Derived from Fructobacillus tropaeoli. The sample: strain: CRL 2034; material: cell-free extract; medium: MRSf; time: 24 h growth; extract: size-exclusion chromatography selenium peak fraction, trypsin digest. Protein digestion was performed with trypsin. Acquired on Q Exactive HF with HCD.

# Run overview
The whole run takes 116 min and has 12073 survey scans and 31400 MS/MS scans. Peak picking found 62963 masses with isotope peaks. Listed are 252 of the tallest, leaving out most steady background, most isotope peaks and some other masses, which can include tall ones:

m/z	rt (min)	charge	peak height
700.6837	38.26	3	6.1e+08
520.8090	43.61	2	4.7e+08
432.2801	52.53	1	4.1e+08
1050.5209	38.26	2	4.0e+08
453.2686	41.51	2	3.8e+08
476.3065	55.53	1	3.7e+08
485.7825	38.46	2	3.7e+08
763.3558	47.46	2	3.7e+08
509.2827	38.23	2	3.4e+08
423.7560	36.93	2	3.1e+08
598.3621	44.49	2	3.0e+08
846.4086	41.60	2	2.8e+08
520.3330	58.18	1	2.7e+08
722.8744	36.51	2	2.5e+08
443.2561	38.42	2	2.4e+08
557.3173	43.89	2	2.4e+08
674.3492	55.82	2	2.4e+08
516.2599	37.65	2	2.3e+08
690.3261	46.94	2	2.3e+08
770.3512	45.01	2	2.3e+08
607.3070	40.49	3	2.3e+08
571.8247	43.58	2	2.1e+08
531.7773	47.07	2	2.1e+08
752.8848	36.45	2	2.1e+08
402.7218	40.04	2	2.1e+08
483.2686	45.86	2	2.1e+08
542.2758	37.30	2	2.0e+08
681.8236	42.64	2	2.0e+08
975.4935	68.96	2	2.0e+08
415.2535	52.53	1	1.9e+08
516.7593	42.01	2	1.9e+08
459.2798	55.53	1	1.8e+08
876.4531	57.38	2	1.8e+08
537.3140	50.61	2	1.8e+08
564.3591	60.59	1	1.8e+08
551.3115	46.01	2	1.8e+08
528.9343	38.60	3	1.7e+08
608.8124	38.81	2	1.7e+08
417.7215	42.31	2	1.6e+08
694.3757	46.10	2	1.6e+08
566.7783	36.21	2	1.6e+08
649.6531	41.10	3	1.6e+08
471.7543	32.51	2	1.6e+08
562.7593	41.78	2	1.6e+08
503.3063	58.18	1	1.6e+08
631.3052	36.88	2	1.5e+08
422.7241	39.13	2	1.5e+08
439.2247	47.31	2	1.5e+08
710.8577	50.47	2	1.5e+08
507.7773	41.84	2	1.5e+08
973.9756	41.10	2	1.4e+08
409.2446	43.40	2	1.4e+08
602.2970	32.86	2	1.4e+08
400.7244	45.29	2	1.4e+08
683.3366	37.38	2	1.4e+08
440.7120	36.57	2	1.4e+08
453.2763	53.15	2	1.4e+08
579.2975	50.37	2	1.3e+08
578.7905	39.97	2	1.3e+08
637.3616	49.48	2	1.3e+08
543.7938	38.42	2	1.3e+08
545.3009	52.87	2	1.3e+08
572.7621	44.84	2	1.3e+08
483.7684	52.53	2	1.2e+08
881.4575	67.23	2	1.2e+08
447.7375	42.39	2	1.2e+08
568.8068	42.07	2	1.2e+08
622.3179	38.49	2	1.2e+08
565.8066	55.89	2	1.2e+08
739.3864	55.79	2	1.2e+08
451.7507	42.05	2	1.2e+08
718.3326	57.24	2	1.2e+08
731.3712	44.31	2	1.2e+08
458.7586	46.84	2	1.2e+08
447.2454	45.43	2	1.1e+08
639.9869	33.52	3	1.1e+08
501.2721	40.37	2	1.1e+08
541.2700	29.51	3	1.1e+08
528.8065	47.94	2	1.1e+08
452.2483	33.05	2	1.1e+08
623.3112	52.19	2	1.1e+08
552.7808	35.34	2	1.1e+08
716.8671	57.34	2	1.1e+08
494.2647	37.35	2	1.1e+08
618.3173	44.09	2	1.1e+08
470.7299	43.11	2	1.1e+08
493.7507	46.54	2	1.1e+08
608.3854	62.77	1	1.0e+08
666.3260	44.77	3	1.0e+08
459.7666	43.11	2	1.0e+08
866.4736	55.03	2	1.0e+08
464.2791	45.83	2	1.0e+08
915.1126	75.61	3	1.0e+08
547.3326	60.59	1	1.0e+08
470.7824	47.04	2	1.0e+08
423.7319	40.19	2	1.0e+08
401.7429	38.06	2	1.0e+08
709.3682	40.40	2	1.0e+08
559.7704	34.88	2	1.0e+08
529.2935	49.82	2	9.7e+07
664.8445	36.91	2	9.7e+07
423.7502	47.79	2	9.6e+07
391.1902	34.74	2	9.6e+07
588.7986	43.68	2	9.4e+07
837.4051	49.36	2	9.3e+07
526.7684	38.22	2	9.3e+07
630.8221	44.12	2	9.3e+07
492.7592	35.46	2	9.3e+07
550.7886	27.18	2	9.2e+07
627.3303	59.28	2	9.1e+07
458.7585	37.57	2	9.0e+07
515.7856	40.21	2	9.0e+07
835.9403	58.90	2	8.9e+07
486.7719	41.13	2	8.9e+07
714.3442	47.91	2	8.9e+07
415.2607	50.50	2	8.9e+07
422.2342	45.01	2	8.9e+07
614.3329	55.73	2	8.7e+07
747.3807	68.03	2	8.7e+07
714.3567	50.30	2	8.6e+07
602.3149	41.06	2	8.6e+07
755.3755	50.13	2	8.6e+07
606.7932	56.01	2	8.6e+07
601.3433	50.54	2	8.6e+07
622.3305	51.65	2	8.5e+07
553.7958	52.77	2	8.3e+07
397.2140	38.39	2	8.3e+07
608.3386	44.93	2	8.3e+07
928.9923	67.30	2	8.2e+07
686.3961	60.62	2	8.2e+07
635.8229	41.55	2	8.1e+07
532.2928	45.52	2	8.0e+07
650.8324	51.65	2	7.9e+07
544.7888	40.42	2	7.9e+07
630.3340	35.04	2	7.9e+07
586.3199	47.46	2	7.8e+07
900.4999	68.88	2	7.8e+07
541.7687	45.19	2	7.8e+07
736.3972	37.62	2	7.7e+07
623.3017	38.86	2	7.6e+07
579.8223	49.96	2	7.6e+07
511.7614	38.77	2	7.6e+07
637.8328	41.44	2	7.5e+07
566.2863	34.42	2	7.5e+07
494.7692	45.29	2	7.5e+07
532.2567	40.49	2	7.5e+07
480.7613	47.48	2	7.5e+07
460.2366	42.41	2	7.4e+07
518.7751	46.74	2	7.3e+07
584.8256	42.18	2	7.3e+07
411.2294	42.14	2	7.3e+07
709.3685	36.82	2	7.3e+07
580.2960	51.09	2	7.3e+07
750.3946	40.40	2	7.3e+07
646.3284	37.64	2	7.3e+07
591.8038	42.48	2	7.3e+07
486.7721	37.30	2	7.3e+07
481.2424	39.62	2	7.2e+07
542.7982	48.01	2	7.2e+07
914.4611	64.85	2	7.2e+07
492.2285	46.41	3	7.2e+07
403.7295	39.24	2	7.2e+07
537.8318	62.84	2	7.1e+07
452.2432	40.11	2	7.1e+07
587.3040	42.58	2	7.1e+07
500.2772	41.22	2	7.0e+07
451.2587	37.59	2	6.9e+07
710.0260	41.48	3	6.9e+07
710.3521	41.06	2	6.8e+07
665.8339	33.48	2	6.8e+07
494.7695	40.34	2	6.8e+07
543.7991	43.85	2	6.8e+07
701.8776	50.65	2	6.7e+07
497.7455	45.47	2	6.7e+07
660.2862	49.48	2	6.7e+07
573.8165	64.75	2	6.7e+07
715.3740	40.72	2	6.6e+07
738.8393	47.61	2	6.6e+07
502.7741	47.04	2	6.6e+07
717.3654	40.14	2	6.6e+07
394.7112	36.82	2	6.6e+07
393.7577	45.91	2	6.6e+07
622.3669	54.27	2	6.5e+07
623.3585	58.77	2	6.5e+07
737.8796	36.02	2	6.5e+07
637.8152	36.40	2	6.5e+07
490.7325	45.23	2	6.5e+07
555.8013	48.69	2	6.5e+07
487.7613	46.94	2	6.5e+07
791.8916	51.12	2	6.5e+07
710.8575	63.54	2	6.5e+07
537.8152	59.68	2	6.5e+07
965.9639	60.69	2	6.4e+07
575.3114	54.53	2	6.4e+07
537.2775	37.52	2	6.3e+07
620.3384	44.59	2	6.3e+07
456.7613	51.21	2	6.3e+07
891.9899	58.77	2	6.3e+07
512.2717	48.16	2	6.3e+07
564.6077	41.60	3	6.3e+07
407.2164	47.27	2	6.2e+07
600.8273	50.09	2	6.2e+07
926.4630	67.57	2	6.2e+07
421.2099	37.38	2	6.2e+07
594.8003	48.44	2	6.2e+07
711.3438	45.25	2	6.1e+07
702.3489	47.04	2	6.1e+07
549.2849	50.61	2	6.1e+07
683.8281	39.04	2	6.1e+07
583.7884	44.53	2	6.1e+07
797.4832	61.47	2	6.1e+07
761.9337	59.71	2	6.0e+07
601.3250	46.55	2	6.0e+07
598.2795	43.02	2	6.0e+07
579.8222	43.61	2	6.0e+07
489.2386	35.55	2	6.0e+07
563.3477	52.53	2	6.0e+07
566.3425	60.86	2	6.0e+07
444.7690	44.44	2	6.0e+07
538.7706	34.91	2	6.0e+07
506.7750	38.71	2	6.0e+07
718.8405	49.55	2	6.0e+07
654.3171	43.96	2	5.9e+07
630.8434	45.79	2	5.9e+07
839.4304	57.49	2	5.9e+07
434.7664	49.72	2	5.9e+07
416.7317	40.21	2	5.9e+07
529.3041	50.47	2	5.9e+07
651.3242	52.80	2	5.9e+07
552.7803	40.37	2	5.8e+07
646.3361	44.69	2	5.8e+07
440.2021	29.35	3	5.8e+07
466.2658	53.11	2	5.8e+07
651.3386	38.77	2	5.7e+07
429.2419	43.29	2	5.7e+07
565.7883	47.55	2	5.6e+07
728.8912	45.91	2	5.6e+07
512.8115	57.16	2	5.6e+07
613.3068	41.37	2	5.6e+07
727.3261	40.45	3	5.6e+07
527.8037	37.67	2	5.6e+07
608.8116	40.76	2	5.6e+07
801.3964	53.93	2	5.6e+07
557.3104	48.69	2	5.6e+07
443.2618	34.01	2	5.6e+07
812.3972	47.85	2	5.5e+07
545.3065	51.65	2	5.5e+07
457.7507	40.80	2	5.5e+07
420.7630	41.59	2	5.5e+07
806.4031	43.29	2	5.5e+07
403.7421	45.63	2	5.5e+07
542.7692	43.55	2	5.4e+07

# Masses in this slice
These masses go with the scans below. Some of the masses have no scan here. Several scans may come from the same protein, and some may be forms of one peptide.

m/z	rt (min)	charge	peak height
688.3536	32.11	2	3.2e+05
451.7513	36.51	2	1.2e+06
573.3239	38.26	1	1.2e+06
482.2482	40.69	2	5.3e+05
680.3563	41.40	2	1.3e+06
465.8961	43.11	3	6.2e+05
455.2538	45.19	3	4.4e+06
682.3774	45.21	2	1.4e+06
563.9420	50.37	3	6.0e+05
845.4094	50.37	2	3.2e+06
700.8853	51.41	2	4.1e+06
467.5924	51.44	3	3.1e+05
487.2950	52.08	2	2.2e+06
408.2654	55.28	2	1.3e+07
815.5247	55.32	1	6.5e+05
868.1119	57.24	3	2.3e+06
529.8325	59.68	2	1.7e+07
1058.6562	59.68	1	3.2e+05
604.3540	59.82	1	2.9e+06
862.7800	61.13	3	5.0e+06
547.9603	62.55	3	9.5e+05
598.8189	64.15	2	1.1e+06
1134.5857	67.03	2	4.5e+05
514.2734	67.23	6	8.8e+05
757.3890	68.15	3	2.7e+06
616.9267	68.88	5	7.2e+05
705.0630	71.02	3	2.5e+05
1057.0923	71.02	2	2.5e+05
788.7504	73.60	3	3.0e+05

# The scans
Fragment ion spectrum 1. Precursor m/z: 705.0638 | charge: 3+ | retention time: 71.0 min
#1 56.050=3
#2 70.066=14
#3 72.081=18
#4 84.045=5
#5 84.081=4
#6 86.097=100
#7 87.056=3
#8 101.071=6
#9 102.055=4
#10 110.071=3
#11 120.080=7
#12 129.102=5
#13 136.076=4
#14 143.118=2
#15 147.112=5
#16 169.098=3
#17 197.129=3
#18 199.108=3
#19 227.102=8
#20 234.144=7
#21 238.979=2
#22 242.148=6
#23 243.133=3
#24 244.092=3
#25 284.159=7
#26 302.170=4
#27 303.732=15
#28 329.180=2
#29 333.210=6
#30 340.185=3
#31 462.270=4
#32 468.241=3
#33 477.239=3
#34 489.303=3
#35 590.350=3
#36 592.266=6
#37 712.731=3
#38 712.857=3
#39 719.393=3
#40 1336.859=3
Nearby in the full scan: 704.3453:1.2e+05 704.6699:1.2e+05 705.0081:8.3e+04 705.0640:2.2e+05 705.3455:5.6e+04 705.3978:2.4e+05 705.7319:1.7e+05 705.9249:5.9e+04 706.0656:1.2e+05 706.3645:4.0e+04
Explained peaks:
ion	m/z
y1	147.112
y2	234.144
y3	333.210
y5	489.303
y6	590.350
y7	719.393
b3	302.170
y1-H2O	129.102
b3-H2O	284.159
int AP	169.098
int PE-CO	199.108
int PE	227.102
int LQ	242.148
int EL	243.133
int LNT	329.180
int PEL	340.185
int PELQ	468.241
imm P	70.066
imm V	72.081
imm E-H2O	84.045
imm K-NH3	84.081
imm L/I	86.097
imm N	87.056
imm Q	101.071
imm E	102.055
Best hit: STLLNTLAPELQLETGVVSK
Match confidence: 0.90
Other contenders: -

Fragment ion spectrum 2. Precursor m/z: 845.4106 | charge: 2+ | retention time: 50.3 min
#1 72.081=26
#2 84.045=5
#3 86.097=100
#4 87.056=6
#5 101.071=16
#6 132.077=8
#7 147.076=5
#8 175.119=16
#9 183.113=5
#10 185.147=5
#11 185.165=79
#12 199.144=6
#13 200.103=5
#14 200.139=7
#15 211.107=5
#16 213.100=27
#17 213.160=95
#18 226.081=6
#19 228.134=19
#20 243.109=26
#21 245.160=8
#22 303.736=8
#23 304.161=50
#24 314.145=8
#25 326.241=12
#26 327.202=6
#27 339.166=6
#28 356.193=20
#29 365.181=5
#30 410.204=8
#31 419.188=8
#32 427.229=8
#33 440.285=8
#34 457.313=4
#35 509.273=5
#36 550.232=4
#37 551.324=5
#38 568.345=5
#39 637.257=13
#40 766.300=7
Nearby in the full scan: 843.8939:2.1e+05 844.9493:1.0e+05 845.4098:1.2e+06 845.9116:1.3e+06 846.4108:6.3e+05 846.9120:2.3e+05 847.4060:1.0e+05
Explained peaks:
ion	m/z
y1	175.119
y2	304.161
y3	419.188
y4	550.232
y5	637.257
y6	766.300
b2	213.160
b3	326.241
b4	440.285
b5	568.345
b5-NH3	551.324
a2	185.165
int QA	200.103
int LN-CO	200.139
int LN	228.134
int NQ	243.109
int NQA	314.145
int VLN	327.202
int LNQ	356.193
int LNQA	427.229
imm V	72.081
imm E-H2O	84.045
imm L/I	86.097
imm N	87.056
imm Q	101.071
Best hit: LVLNQAGEVESMDER
Match confidence: 0.99
Other contenders: -

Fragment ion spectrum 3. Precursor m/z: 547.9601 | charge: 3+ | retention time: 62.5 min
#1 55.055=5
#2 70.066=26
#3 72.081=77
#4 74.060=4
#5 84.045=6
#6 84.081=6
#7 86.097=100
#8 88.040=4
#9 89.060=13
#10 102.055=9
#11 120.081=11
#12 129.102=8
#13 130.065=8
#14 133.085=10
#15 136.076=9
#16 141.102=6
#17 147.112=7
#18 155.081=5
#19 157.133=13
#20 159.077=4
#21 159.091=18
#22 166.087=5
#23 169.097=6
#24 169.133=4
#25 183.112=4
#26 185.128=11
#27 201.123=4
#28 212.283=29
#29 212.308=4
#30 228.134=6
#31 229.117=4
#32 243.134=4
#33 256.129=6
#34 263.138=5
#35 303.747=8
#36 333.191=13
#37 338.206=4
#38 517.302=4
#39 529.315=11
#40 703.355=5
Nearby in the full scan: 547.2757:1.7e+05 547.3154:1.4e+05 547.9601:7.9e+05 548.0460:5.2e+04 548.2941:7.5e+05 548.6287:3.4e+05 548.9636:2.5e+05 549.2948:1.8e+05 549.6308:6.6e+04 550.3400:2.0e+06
Explained peaks:
ion	m/z
y1	147.112
y1^2	74.060
y2	333.191
y4	529.315
b2	185.128
y1-H2O	129.102
a2	157.133
int AP-CO	141.102
int AS	159.077
int AP	169.097
int VE-CO	201.123
int VE	229.117
int PAS	256.129
imm P	70.066
imm V	72.081
imm E-H2O	84.045
imm K-NH3	84.081
imm L/I	86.097
imm E	102.055
imm W	159.091
Best hit: IAPASTWVESAPVWK
Match confidence: 0.85
Other contenders: -

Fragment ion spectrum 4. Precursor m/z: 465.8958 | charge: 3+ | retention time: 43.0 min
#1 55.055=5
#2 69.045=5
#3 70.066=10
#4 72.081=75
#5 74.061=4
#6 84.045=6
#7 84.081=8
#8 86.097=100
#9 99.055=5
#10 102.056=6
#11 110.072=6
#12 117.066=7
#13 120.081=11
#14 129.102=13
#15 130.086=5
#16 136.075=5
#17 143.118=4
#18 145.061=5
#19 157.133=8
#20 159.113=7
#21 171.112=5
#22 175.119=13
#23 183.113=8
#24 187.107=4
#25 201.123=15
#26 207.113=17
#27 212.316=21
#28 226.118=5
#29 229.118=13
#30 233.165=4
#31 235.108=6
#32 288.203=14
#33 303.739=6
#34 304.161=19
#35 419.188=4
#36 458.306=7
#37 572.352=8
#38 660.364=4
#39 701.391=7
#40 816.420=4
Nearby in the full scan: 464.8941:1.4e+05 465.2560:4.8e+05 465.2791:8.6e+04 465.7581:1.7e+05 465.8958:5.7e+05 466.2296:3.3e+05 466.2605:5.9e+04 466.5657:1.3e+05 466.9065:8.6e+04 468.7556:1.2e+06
Explained peaks:
ion	m/z
y1	175.119
y2	304.161
y3	419.188
y5	660.364
b2	145.061
b3-H2O	226.118
a2	117.066
int SV-CO	159.113
int SV	187.107
int SF-CO	207.113
int SF	235.108
imm V	72.081
imm E-H2O	84.045
imm K-NH3	84.081
imm L/I	86.097
imm E	102.056
imm F	120.081
Best hit: GSVSFEEIKDER
Match confidence: 0.90
Other contenders: -

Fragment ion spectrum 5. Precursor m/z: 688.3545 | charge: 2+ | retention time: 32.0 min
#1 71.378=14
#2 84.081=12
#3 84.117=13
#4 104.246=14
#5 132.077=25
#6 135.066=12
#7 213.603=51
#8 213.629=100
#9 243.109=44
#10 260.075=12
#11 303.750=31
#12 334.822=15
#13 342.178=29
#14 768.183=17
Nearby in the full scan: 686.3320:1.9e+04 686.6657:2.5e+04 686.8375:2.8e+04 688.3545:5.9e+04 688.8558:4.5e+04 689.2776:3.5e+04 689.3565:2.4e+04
Explained peaks:
ion	m/z
b2	243.109
b3	342.178
imm K-NH3	84.081
Best hit: NQVVVAM(ox)GQTGAGK
Match confidence: 0.60
Other contenders: -

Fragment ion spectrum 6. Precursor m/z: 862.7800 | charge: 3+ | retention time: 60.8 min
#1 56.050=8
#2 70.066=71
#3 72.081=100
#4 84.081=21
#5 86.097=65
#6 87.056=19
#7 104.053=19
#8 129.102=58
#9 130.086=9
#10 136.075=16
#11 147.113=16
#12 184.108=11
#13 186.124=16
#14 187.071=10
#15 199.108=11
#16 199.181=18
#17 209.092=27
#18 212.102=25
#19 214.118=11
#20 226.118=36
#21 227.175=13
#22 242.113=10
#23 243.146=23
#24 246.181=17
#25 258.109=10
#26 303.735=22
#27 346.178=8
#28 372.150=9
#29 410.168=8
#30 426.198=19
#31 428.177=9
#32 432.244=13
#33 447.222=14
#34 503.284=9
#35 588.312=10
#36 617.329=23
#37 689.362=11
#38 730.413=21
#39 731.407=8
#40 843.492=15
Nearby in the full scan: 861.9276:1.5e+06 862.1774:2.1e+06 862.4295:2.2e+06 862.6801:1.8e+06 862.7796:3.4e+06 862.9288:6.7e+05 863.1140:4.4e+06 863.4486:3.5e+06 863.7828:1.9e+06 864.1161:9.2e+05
Explained peaks:
ion	m/z
y1	147.113
y2	246.181
y4	432.244
y5	503.284
y6	617.329
y7	730.413
y8	843.492
b2	243.146
b5	588.312
b6	689.362
y1-H2O	129.102
y1-NH3	130.086
b2-NH3	226.118
a1	87.056
int PN-CO	184.108
int NV-CO	186.124
int GE	187.071
int PT	199.108
int II-CO	199.181
int PN	212.102
int NV	214.118
int II	227.175
int AGE	258.109
int PTF	346.178
int NAGE	372.150
int PNVD	426.198
int PTFT	447.222
imm P	70.066
imm V	72.081
imm K-NH3	84.081
imm L/I	86.097
imm M	104.053
Best hit: NKPTFTPNVDMGDNVIIINAGEVK
Match confidence: 0.90
Other contenders: -

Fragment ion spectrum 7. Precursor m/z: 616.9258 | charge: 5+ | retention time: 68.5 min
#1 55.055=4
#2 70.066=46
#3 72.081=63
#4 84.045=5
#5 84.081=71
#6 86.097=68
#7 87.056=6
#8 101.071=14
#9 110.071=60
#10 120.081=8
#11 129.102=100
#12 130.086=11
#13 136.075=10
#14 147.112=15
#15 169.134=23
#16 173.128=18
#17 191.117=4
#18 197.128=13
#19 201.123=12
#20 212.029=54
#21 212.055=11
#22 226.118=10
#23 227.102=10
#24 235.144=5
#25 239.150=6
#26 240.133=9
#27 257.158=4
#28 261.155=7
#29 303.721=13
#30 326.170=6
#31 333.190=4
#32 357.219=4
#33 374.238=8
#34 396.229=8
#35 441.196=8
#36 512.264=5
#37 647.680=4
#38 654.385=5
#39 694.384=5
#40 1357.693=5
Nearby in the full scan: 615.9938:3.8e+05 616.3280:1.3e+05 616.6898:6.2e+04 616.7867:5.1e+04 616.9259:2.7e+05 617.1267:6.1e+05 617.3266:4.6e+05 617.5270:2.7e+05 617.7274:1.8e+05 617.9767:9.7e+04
Explained peaks:
ion	m/z
y1	147.112
y2	261.155
y3	374.238
b2	257.158
b6	654.385
b7^2	396.229
y1-H2O	129.102
y1-NH3	130.086
b2-H2O	239.150
b2-NH3	240.133
b2-H2O^2	120.081
int PE	227.102
int PEV	326.170
imm P	70.066
imm V	72.081
imm E-H2O	84.045
imm K-NH3	84.081
imm L/I	86.097
imm N	87.056
imm Q	101.071
imm H	110.071
imm Y	136.075
Best hit: KQGLNLHVYAGADHNHAAQKPEVLDINK
Match confidence: 0.60
Other contenders: -

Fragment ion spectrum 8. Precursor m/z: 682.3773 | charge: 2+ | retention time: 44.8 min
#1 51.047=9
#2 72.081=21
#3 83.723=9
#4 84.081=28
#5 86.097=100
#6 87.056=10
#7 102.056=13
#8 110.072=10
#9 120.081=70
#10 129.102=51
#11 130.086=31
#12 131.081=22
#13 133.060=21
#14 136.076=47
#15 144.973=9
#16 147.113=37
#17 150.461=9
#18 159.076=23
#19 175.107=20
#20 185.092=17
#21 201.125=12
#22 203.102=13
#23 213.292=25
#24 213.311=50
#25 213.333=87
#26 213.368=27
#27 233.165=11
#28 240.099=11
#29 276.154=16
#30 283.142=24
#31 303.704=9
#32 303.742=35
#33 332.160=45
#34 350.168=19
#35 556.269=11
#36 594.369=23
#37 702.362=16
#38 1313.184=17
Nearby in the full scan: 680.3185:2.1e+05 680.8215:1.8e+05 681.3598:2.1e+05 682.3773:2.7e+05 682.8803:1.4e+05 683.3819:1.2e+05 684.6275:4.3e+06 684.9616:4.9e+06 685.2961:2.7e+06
Explained peaks:
ion	m/z
y1	147.113
y2	276.154
y6	702.362
b2	203.102
b3	350.168
y1-H2O	129.102
y1-NH3	130.086
b2-H2O	185.092
b3-H2O	332.160
a2	175.107
imm K-NH3	84.081
imm L/I	86.097
imm E	102.056
imm F	120.081
Best hit: TTFLAKPSEIEK
Match confidence: 0.90
Other contenders: -

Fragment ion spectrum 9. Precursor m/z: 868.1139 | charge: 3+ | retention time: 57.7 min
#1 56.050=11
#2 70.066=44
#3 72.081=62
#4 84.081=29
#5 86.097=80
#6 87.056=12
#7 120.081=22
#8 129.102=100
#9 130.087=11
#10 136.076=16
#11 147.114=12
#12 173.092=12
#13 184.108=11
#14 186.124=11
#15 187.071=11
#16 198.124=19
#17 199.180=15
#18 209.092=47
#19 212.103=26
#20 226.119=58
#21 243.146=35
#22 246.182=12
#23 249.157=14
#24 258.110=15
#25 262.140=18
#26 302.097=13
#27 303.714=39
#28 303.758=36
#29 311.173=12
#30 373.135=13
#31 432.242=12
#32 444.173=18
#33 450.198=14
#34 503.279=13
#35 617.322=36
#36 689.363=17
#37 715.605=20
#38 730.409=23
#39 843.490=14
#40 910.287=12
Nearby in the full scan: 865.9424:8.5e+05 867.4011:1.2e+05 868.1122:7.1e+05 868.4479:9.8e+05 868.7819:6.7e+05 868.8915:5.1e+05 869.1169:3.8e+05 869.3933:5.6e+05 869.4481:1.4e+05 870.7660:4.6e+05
Compared with scan 6, this peptide measures about 16.00 Da heavier. Recurring here: that scan's b6, y1, y2, y4, y5, y6, y7 and y8.
Explained peaks:
ion	m/z
y1	147.114
y2	246.182
y4	432.242
y5	503.279
y6	617.322
y7	730.409
y8	843.490
b2	243.146
b6	689.363
y1-H2O	129.102
y1-NH3	130.087
b2-NH3	226.119
a1	87.056
int PN-CO	184.108
int GE	187.071
int PN	212.103
int AGE	258.110
int PNV	311.173
imm P	70.066
imm V	72.081
imm K-NH3	84.081
imm L/I	86.097
imm F	120.081
Best hit: NKPTFTPNVDM(ox)GDNVIIINAGEVK
Match confidence: 0.90
Other contenders: -

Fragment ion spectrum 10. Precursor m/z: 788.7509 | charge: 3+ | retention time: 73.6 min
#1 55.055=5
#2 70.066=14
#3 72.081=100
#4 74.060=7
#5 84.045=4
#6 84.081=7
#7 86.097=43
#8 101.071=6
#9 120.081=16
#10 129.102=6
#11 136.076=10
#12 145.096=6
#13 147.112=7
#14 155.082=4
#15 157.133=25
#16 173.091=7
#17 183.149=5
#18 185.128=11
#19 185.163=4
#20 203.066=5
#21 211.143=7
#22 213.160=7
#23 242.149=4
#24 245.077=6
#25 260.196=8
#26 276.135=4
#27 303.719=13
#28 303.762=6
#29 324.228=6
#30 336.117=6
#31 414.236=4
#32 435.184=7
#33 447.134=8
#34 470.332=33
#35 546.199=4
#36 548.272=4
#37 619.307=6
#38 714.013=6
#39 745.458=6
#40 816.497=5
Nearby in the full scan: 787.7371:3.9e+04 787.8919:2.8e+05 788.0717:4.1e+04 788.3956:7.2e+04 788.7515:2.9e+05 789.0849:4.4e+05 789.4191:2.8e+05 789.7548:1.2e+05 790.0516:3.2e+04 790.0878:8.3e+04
Explained peaks:
ion	m/z
y1	147.112
y1^2	74.060
y2	260.196
y4	470.332
y6	745.458
y7	816.497
b2	185.128
b3	242.149
b6	619.307
y1-H2O	129.102
a2	157.133
int AT-CO	145.096
int AT-H2O	155.082
int AT	173.091
int PI-CO	183.149
int VI-CO	185.163
int SD	203.066
int PI	211.143
int VI	213.160
int DE	245.077
int FQ	276.135
int PIL	324.228
int GYD	336.117
int GYDV	435.184
int SDED	447.134
imm P	70.066
imm V	72.081
imm E-H2O	84.045
imm K-NH3	84.081
imm L/I	86.097
imm Q	101.071
imm F	120.081
imm Y	136.076
Best hit: AIGYDVIVSDEDVATAFQPILK
Match confidence: 0.90
Other contenders: -

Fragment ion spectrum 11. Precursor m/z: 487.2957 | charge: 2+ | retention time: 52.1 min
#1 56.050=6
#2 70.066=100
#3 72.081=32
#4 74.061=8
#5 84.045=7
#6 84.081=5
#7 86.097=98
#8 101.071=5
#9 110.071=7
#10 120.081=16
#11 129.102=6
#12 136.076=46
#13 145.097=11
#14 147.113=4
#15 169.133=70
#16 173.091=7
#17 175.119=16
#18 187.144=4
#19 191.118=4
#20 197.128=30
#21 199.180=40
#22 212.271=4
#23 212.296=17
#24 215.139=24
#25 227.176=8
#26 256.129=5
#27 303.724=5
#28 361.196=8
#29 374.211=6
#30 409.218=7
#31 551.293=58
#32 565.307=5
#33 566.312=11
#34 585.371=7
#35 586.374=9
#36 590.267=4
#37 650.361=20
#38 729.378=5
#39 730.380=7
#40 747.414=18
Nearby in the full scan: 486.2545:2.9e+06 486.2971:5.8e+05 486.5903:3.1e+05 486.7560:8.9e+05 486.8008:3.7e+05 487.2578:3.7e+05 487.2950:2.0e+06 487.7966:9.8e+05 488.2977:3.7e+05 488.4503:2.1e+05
Explained peaks:
ion	m/z
y1	175.119
y5	551.293
y6	650.361
y7	747.414
y7^2	374.211
b2	227.176
y7-NH3	730.380
a2	199.180
int PV-CO	169.133
int PV	197.128
imm P	70.066
imm V	72.081
imm L/I	86.097
imm Y	136.076
Best hit: LLPVGGYVR
Match confidence: 0.99
Other contenders: -

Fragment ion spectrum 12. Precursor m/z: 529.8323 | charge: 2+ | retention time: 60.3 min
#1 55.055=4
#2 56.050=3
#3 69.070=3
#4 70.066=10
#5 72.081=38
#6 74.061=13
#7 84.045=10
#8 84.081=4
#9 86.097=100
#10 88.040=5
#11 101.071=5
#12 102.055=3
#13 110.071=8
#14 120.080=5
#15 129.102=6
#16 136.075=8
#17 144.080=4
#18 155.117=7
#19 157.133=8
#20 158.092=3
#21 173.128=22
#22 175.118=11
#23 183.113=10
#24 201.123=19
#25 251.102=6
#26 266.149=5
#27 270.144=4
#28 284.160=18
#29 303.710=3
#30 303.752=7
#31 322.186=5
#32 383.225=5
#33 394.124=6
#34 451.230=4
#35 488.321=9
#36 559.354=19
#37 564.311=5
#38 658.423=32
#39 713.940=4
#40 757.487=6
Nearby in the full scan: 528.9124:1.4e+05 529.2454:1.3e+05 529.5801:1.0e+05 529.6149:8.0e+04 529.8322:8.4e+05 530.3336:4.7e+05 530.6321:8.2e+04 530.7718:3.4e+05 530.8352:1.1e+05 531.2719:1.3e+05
Explained peaks:
ion	m/z
y1	175.118
y4	488.321
y5	559.354
y6	658.423
y7	757.487
b2	201.123
y1-NH3	158.092
b2-H2O	183.113
b3-H2O	284.160
b4-H2O	383.225
a2	173.128
imm V	72.081
imm T	74.061
imm L/I	86.097
Best hit: LSTVVASILR
Match confidence: 0.99
Other contenders: -

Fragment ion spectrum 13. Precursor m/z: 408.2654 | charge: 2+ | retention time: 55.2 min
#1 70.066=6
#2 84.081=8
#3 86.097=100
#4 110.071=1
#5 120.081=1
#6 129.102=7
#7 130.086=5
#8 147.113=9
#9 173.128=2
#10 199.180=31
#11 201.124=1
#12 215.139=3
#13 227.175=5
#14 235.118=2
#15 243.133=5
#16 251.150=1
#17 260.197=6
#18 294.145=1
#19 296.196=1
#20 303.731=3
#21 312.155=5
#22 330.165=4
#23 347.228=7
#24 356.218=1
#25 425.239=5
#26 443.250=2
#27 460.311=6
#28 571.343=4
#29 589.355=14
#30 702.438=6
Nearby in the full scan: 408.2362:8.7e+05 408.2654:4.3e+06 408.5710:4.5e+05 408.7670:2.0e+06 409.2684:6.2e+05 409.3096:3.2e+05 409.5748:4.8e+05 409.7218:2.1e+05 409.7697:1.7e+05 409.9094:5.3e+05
Explained peaks:
ion	m/z
y1	147.113
y2	260.197
y3	347.228
y4	460.311
y5	589.355
y6	702.438
b2	227.175
b3	356.218
y1-H2O	129.102
y1-NH3	130.086
y5-H2O	571.343
a2	199.180
int LS-CO	173.128
int LS	201.124
int LE-CO	215.139
int LE	243.133
int ELS-H2O	312.155
int ELS	330.165
int LELS	443.250
imm K-NH3	84.081
imm L/I	86.097
Best hit: LLELSIK
Match confidence: 0.99
Other contenders: -

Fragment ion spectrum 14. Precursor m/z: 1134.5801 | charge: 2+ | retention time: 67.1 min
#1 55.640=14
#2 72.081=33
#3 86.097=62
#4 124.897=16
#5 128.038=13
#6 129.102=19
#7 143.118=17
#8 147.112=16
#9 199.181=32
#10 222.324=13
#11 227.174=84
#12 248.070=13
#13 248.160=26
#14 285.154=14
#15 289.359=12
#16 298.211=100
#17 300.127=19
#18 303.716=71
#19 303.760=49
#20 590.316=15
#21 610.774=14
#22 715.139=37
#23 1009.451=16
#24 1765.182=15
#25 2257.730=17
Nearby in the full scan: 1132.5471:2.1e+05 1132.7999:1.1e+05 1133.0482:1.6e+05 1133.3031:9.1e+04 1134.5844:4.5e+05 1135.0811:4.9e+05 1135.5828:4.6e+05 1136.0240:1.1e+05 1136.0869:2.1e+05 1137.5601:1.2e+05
Explained peaks:
ion	m/z
y1	147.112
y2	248.160
y5	590.316
b2	227.174
b3	298.211
y1-H2O	129.102
a2	199.181
int AVN	285.154
int NGQ	300.127
imm V	72.081
imm L/I	86.097
Best hit: ILAVNGQSVQSFTDFANEVTK
Match confidence: 0.90
Other contenders: -

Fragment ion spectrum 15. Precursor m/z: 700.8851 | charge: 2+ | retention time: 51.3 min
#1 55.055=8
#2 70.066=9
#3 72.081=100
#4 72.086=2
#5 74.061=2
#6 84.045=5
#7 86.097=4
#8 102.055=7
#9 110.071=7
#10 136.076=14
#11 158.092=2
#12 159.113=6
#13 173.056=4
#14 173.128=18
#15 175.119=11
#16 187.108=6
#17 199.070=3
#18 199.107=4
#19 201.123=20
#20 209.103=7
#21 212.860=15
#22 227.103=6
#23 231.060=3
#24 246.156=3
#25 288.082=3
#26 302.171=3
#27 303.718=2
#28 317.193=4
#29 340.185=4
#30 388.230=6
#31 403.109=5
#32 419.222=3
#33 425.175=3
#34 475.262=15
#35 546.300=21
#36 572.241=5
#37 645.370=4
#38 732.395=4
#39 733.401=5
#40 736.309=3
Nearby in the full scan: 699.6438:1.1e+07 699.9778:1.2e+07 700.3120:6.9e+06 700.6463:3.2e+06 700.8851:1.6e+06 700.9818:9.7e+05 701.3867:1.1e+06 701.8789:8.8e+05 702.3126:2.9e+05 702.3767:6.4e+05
Explained peaks:
ion	m/z
y4	419.222
b2	201.123
b3	302.171
a1	74.061
a2	173.128
int VS-CO	159.113
int VS	187.108
int TP	199.107
int PE	227.103
int PEL	340.185
imm P	70.066
imm V	72.081
imm E-H2O	84.045
imm L/I	86.097
imm E	102.055
Best hit: TVTPELIEVSGQK
Match confidence: 0.90
Other contenders: -
Probable co-eluting peptide: HADTFYGDDDVESVASAAAR, 3+, precursor 699.64. Ions: y1 175.119, b2 209.103, y2 246.156, y3 317.193, y4 388.230, b4 425.175, y5 475.262, y6 546.300, y7 645.370, y8 732.395

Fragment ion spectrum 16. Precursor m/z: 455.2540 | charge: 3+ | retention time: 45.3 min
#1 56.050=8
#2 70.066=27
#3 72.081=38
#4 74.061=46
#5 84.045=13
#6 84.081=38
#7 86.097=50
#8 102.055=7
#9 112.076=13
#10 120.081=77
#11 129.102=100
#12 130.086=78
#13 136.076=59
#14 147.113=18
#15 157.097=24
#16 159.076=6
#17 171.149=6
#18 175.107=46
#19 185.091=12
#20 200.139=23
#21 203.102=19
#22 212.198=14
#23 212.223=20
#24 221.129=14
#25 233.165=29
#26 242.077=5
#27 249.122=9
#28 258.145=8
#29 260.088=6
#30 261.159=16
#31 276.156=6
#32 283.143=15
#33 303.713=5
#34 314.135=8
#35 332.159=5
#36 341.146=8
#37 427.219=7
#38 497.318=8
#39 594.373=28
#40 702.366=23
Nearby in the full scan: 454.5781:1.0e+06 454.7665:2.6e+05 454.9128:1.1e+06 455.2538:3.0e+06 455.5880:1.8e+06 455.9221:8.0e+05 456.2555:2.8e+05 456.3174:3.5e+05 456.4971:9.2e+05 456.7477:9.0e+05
Same neutral mass as scan 8, in a different charge state. Shared peaks include scan 8's b2, y1, y2 and y6.
Explained peaks:
ion	m/z
y1	147.113
y1^2	74.061
y2	276.156
y6	702.366
b2	203.102
y1-H2O	129.102
y1-NH3	130.086
y2-H2O	258.145
b2-H2O	185.091
b3-H2O	332.159
a2	175.107
int AK	200.139
int TF-CO	221.129
int FL-CO	233.165
int TF	249.122
int FL	261.159
int PSE	314.135
int PSEI	427.219
imm P	70.066
imm E-H2O	84.045
imm K-NH3	84.081
imm L/I	86.097
imm E	102.055
imm F	120.081
Best hit: TTFLAKPSEIEK
Match confidence: 0.90
Other contenders: -

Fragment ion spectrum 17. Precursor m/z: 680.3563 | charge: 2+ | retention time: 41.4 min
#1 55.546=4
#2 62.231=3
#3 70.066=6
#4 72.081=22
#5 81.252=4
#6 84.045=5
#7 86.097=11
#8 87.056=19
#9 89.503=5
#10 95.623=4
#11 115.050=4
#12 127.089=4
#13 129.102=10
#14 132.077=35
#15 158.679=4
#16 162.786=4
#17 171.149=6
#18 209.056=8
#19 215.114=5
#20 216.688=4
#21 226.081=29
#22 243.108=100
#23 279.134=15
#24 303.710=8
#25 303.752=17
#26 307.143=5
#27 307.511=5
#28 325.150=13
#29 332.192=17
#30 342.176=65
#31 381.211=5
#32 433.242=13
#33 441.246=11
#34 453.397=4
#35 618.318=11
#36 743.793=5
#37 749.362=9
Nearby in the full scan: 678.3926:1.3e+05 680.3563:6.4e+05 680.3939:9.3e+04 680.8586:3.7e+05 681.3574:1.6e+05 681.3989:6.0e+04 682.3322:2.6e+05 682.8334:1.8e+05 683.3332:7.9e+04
Explained peaks:
ion	m/z
y4	332.192
y5	433.242
y7	618.318
y8	749.362
b2	243.108
b3	342.176
b4	441.246
y1-H2O	129.102
b2-NH3	226.081
b3-NH3	325.150
a1	87.056
a2	215.114
imm V	72.081
imm Q-NH3	84.045
Best hit: NQVVVAMGQTGAGK
Match confidence: 0.99
Other contenders: -

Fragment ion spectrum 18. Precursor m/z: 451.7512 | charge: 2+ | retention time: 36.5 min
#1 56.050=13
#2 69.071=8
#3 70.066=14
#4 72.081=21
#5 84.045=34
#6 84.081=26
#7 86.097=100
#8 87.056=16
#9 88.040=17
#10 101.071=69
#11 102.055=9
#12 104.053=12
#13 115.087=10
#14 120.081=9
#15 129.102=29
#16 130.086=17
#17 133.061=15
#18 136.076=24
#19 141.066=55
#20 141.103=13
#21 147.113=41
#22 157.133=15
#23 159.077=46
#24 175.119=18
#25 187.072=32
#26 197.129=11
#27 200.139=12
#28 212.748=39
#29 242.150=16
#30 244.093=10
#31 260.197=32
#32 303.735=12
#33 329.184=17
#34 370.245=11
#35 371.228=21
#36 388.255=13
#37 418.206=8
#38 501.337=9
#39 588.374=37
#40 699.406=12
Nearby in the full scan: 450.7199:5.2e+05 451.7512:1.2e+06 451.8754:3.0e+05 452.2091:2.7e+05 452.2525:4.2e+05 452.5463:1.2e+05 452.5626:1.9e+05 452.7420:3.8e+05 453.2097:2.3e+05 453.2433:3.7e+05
Explained peaks:
ion	m/z
y1	147.113
y2	260.197
y3	388.255
y4	501.337
y5	588.374
b2	187.072
y1-H2O	129.102
y1-NH3	130.086
y3-H2O	370.245
y3-NH3	371.228
y6-NH3	699.406
a2	159.077
int QSL	329.184
imm Q-NH3	84.045
imm K-NH3	84.081
imm L/I	86.097
imm D	88.040
imm Q	101.071
Best hit: ADQSLQLK
Match confidence: 0.99
Other contenders: -

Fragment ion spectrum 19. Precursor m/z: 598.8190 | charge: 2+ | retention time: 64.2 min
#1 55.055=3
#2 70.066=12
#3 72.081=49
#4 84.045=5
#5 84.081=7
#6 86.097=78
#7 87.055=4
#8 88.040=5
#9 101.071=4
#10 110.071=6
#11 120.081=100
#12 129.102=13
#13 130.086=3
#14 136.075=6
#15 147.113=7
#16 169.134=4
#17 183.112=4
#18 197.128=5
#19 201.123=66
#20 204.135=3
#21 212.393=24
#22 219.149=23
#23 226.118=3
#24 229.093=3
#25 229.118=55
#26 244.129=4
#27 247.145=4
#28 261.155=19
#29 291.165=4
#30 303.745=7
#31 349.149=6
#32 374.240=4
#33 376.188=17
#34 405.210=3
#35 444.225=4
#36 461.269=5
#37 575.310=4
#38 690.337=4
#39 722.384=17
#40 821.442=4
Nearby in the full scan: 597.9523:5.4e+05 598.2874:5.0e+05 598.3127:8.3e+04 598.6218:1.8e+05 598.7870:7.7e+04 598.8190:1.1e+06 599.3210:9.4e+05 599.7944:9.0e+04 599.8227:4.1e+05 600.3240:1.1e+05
Explained peaks:
ion	m/z
y1	147.113
y2	261.155
y3	374.240
y4	461.269
y7	722.384
y8	821.442
b2	229.118
b3	376.188
y1-H2O	129.102
y1-NH3	130.086
y2-NH3	244.129
a1	88.040
a2	201.123
int FV-CO	219.149
int FV	247.145
int GGFS	349.149
imm V	72.081
imm K-NH3	84.081
imm L/I	86.097
imm N	87.055
imm F	120.081
Best hit: DLFVGGFSINK
Match confidence: 0.99
Other contenders: -
Probable co-eluting peptide: GNLM(ox)DIDDVIDGLNSGK, 3+, precursor 597.95. Ions: y2 204.135, y3 291.165, y4 405.210, y6 575.310, y7 690.337

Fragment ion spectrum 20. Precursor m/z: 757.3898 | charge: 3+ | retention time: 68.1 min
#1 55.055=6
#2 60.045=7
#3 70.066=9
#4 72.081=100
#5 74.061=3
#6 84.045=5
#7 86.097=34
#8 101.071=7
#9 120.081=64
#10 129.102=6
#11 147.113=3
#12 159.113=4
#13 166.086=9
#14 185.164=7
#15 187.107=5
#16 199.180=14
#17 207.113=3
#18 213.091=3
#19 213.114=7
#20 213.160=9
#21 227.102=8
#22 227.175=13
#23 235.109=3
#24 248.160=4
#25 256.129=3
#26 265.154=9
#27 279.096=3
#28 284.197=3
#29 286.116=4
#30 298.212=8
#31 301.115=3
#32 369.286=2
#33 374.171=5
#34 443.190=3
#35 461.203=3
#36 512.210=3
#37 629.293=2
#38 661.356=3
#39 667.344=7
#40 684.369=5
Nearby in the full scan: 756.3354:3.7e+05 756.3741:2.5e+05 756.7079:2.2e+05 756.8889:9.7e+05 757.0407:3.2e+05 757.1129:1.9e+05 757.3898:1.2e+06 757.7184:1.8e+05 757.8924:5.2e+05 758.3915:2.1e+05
Explained peaks:
ion	m/z
y1	147.113
y1^2	74.061
y2	248.160
y6	661.356
b2	227.175
b3	298.212
y1-H2O	129.102
a2	199.180
int SV-CO	159.113
int SV	187.107
int SF-CO	207.113
int SF	235.109
int LAV	284.197
imm S	60.045
imm V	72.081
imm E-H2O	84.045
imm L/I	86.097
imm Q	101.071
imm F	120.081
Best hit: ILAVNGQSVQSFTDFANEVTK selected as M+2
Match confidence: 0.30
Other contenders: -

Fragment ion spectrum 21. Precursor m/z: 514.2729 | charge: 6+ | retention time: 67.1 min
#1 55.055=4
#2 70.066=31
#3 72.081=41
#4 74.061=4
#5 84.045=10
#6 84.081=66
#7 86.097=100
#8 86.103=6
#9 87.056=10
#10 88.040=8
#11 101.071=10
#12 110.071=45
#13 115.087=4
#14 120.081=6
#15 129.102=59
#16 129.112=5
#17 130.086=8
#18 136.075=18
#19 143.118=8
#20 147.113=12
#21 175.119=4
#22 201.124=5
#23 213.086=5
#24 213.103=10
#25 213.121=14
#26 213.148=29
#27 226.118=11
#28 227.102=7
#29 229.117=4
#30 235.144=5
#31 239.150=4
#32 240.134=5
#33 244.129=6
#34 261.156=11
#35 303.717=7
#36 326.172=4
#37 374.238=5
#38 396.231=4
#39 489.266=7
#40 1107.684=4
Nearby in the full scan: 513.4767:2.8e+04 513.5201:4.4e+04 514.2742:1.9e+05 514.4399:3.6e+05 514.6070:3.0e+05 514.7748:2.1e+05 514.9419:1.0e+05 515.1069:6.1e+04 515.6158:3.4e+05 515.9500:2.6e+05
Explained peaks:
ion	m/z
y1	147.113
y1^2	74.061
y2	261.156
y3	374.238
y4	489.266
b7^2	396.231
y1-H2O	129.102
y1-NH3	130.086
y2-NH3	244.129
b2-H2O	239.150
b2-NH3	240.134
b2-H2O^2	120.081
int EV-CO	201.124
int PE	227.102
int EV	229.117
int PEV	326.172
imm P	70.066
imm V	72.081
imm E-H2O	84.045
imm K-NH3	84.081
imm L/I	86.097
imm N	87.056
imm D	88.040
imm Q	101.071
imm H	110.071
imm Y	136.075
Best hit: KQGLNLHVYAGADHNHAAQKPEVLDINK
Match confidence: 0.60
Other contenders: -

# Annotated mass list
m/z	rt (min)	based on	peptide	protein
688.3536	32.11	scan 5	NQVVVAM(ox)GQTGAGK (uncertain)	rsgA, if the peptide is right
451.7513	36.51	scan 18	ADQSLQLK	Zinc metalloprotease (A0ABN9YP90)
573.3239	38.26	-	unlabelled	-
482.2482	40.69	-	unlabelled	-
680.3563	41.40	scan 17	NQVVVAMGQTGAGK	rsgA
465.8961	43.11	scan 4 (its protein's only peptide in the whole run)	GSVSFEEIKDER	mleR (rests on one peptide)
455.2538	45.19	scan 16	TTFLAKPSEIEK	rplM
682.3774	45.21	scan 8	TTFLAKPSEIEK	rplM
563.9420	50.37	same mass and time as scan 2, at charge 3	LVLNQAGEVESMDER	Zinc metalloprotease (A0ABN9YP90)
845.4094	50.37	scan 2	LVLNQAGEVESMDER	Zinc metalloprotease (A0ABN9YP90)
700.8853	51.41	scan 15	TVTPELIEVSGQK	Zinc metalloprotease (A0ABN9YP90)
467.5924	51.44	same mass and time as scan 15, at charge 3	TVTPELIEVSGQK	Zinc metalloprotease (A0ABN9YP90)
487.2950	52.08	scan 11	LLPVGGYVR	Zinc metalloprotease (A0ABN9YP90)
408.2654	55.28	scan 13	LLELSIK	rplM
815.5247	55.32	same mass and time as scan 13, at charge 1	LLELSIK	rplM
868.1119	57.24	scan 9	NKPTFTPNVDM(ox)GDNVIIINAGEVK	rplM
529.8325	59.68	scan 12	LSTVVASILR	rplM
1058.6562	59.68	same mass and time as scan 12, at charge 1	LSTVVASILR	rplM
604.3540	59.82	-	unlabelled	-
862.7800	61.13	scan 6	NKPTFTPNVDMGDNVIIINAGEVK	rplM
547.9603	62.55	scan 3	IAPASTWVESAPVWK	Zinc metalloprotease (A0ABN9YP90)
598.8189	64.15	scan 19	DLFVGGFSINK	Zinc metalloprotease (A0ABN9YP90)
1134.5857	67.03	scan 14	ILAVNGQSVQSFTDFANEVTK	Zinc metalloprotease (A0ABN9YP90)
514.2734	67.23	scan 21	KQGLNLHVYAGADHNHAAQKPEVLDINK (uncertain)	rplM, if the peptide is right
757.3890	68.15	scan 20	ILAVNGQSVQSFTDFANEVTK selected as M+2 (only a guess)	Zinc metalloprotease (A0ABN9YP90), if the peptide is right
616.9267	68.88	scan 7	KQGLNLHVYAGADHNHAAQKPEVLDINK (uncertain)	rplM, if the peptide is right
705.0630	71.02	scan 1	STLLNTLAPELQLETGVVSK	rsgA
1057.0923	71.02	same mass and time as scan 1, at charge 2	STLLNTLAPELQLETGVVSK	rsgA
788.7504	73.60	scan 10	AIGYDVIVSDEDVATAFQPILK	rsgA

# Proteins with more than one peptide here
- Scans 1, 10 and 17: 3 peptides of Small ribosomal subunit biogenesis GTPase RsgA (rsgA, A0A3F3H102). These scans cover residues 134-189 of its 301 residues. Scan 5 may belong here too.
- Scans 2, 3, 11, 14, 15, 18 and 19: 7 peptides of Zinc metalloprotease (R53137_KAKDMLNK_00558, A0ABN9YP90). These scans cover residues 60-68, 86-100, 154-168, 225-245, 247-254, 265-277 and 315-325 of its 417 residues. Scan 20 may belong here too.
- Scans 6, 8, 9, 12, 13 and 16: 4 peptides of Large ribosomal subunit protein uL13 (rplM, A0A3F3H1N0). These scans cover residues 3-14, 29-38, 41-64 and 101-107 of its 147 residues. Scans 7 and 21 may belong here too.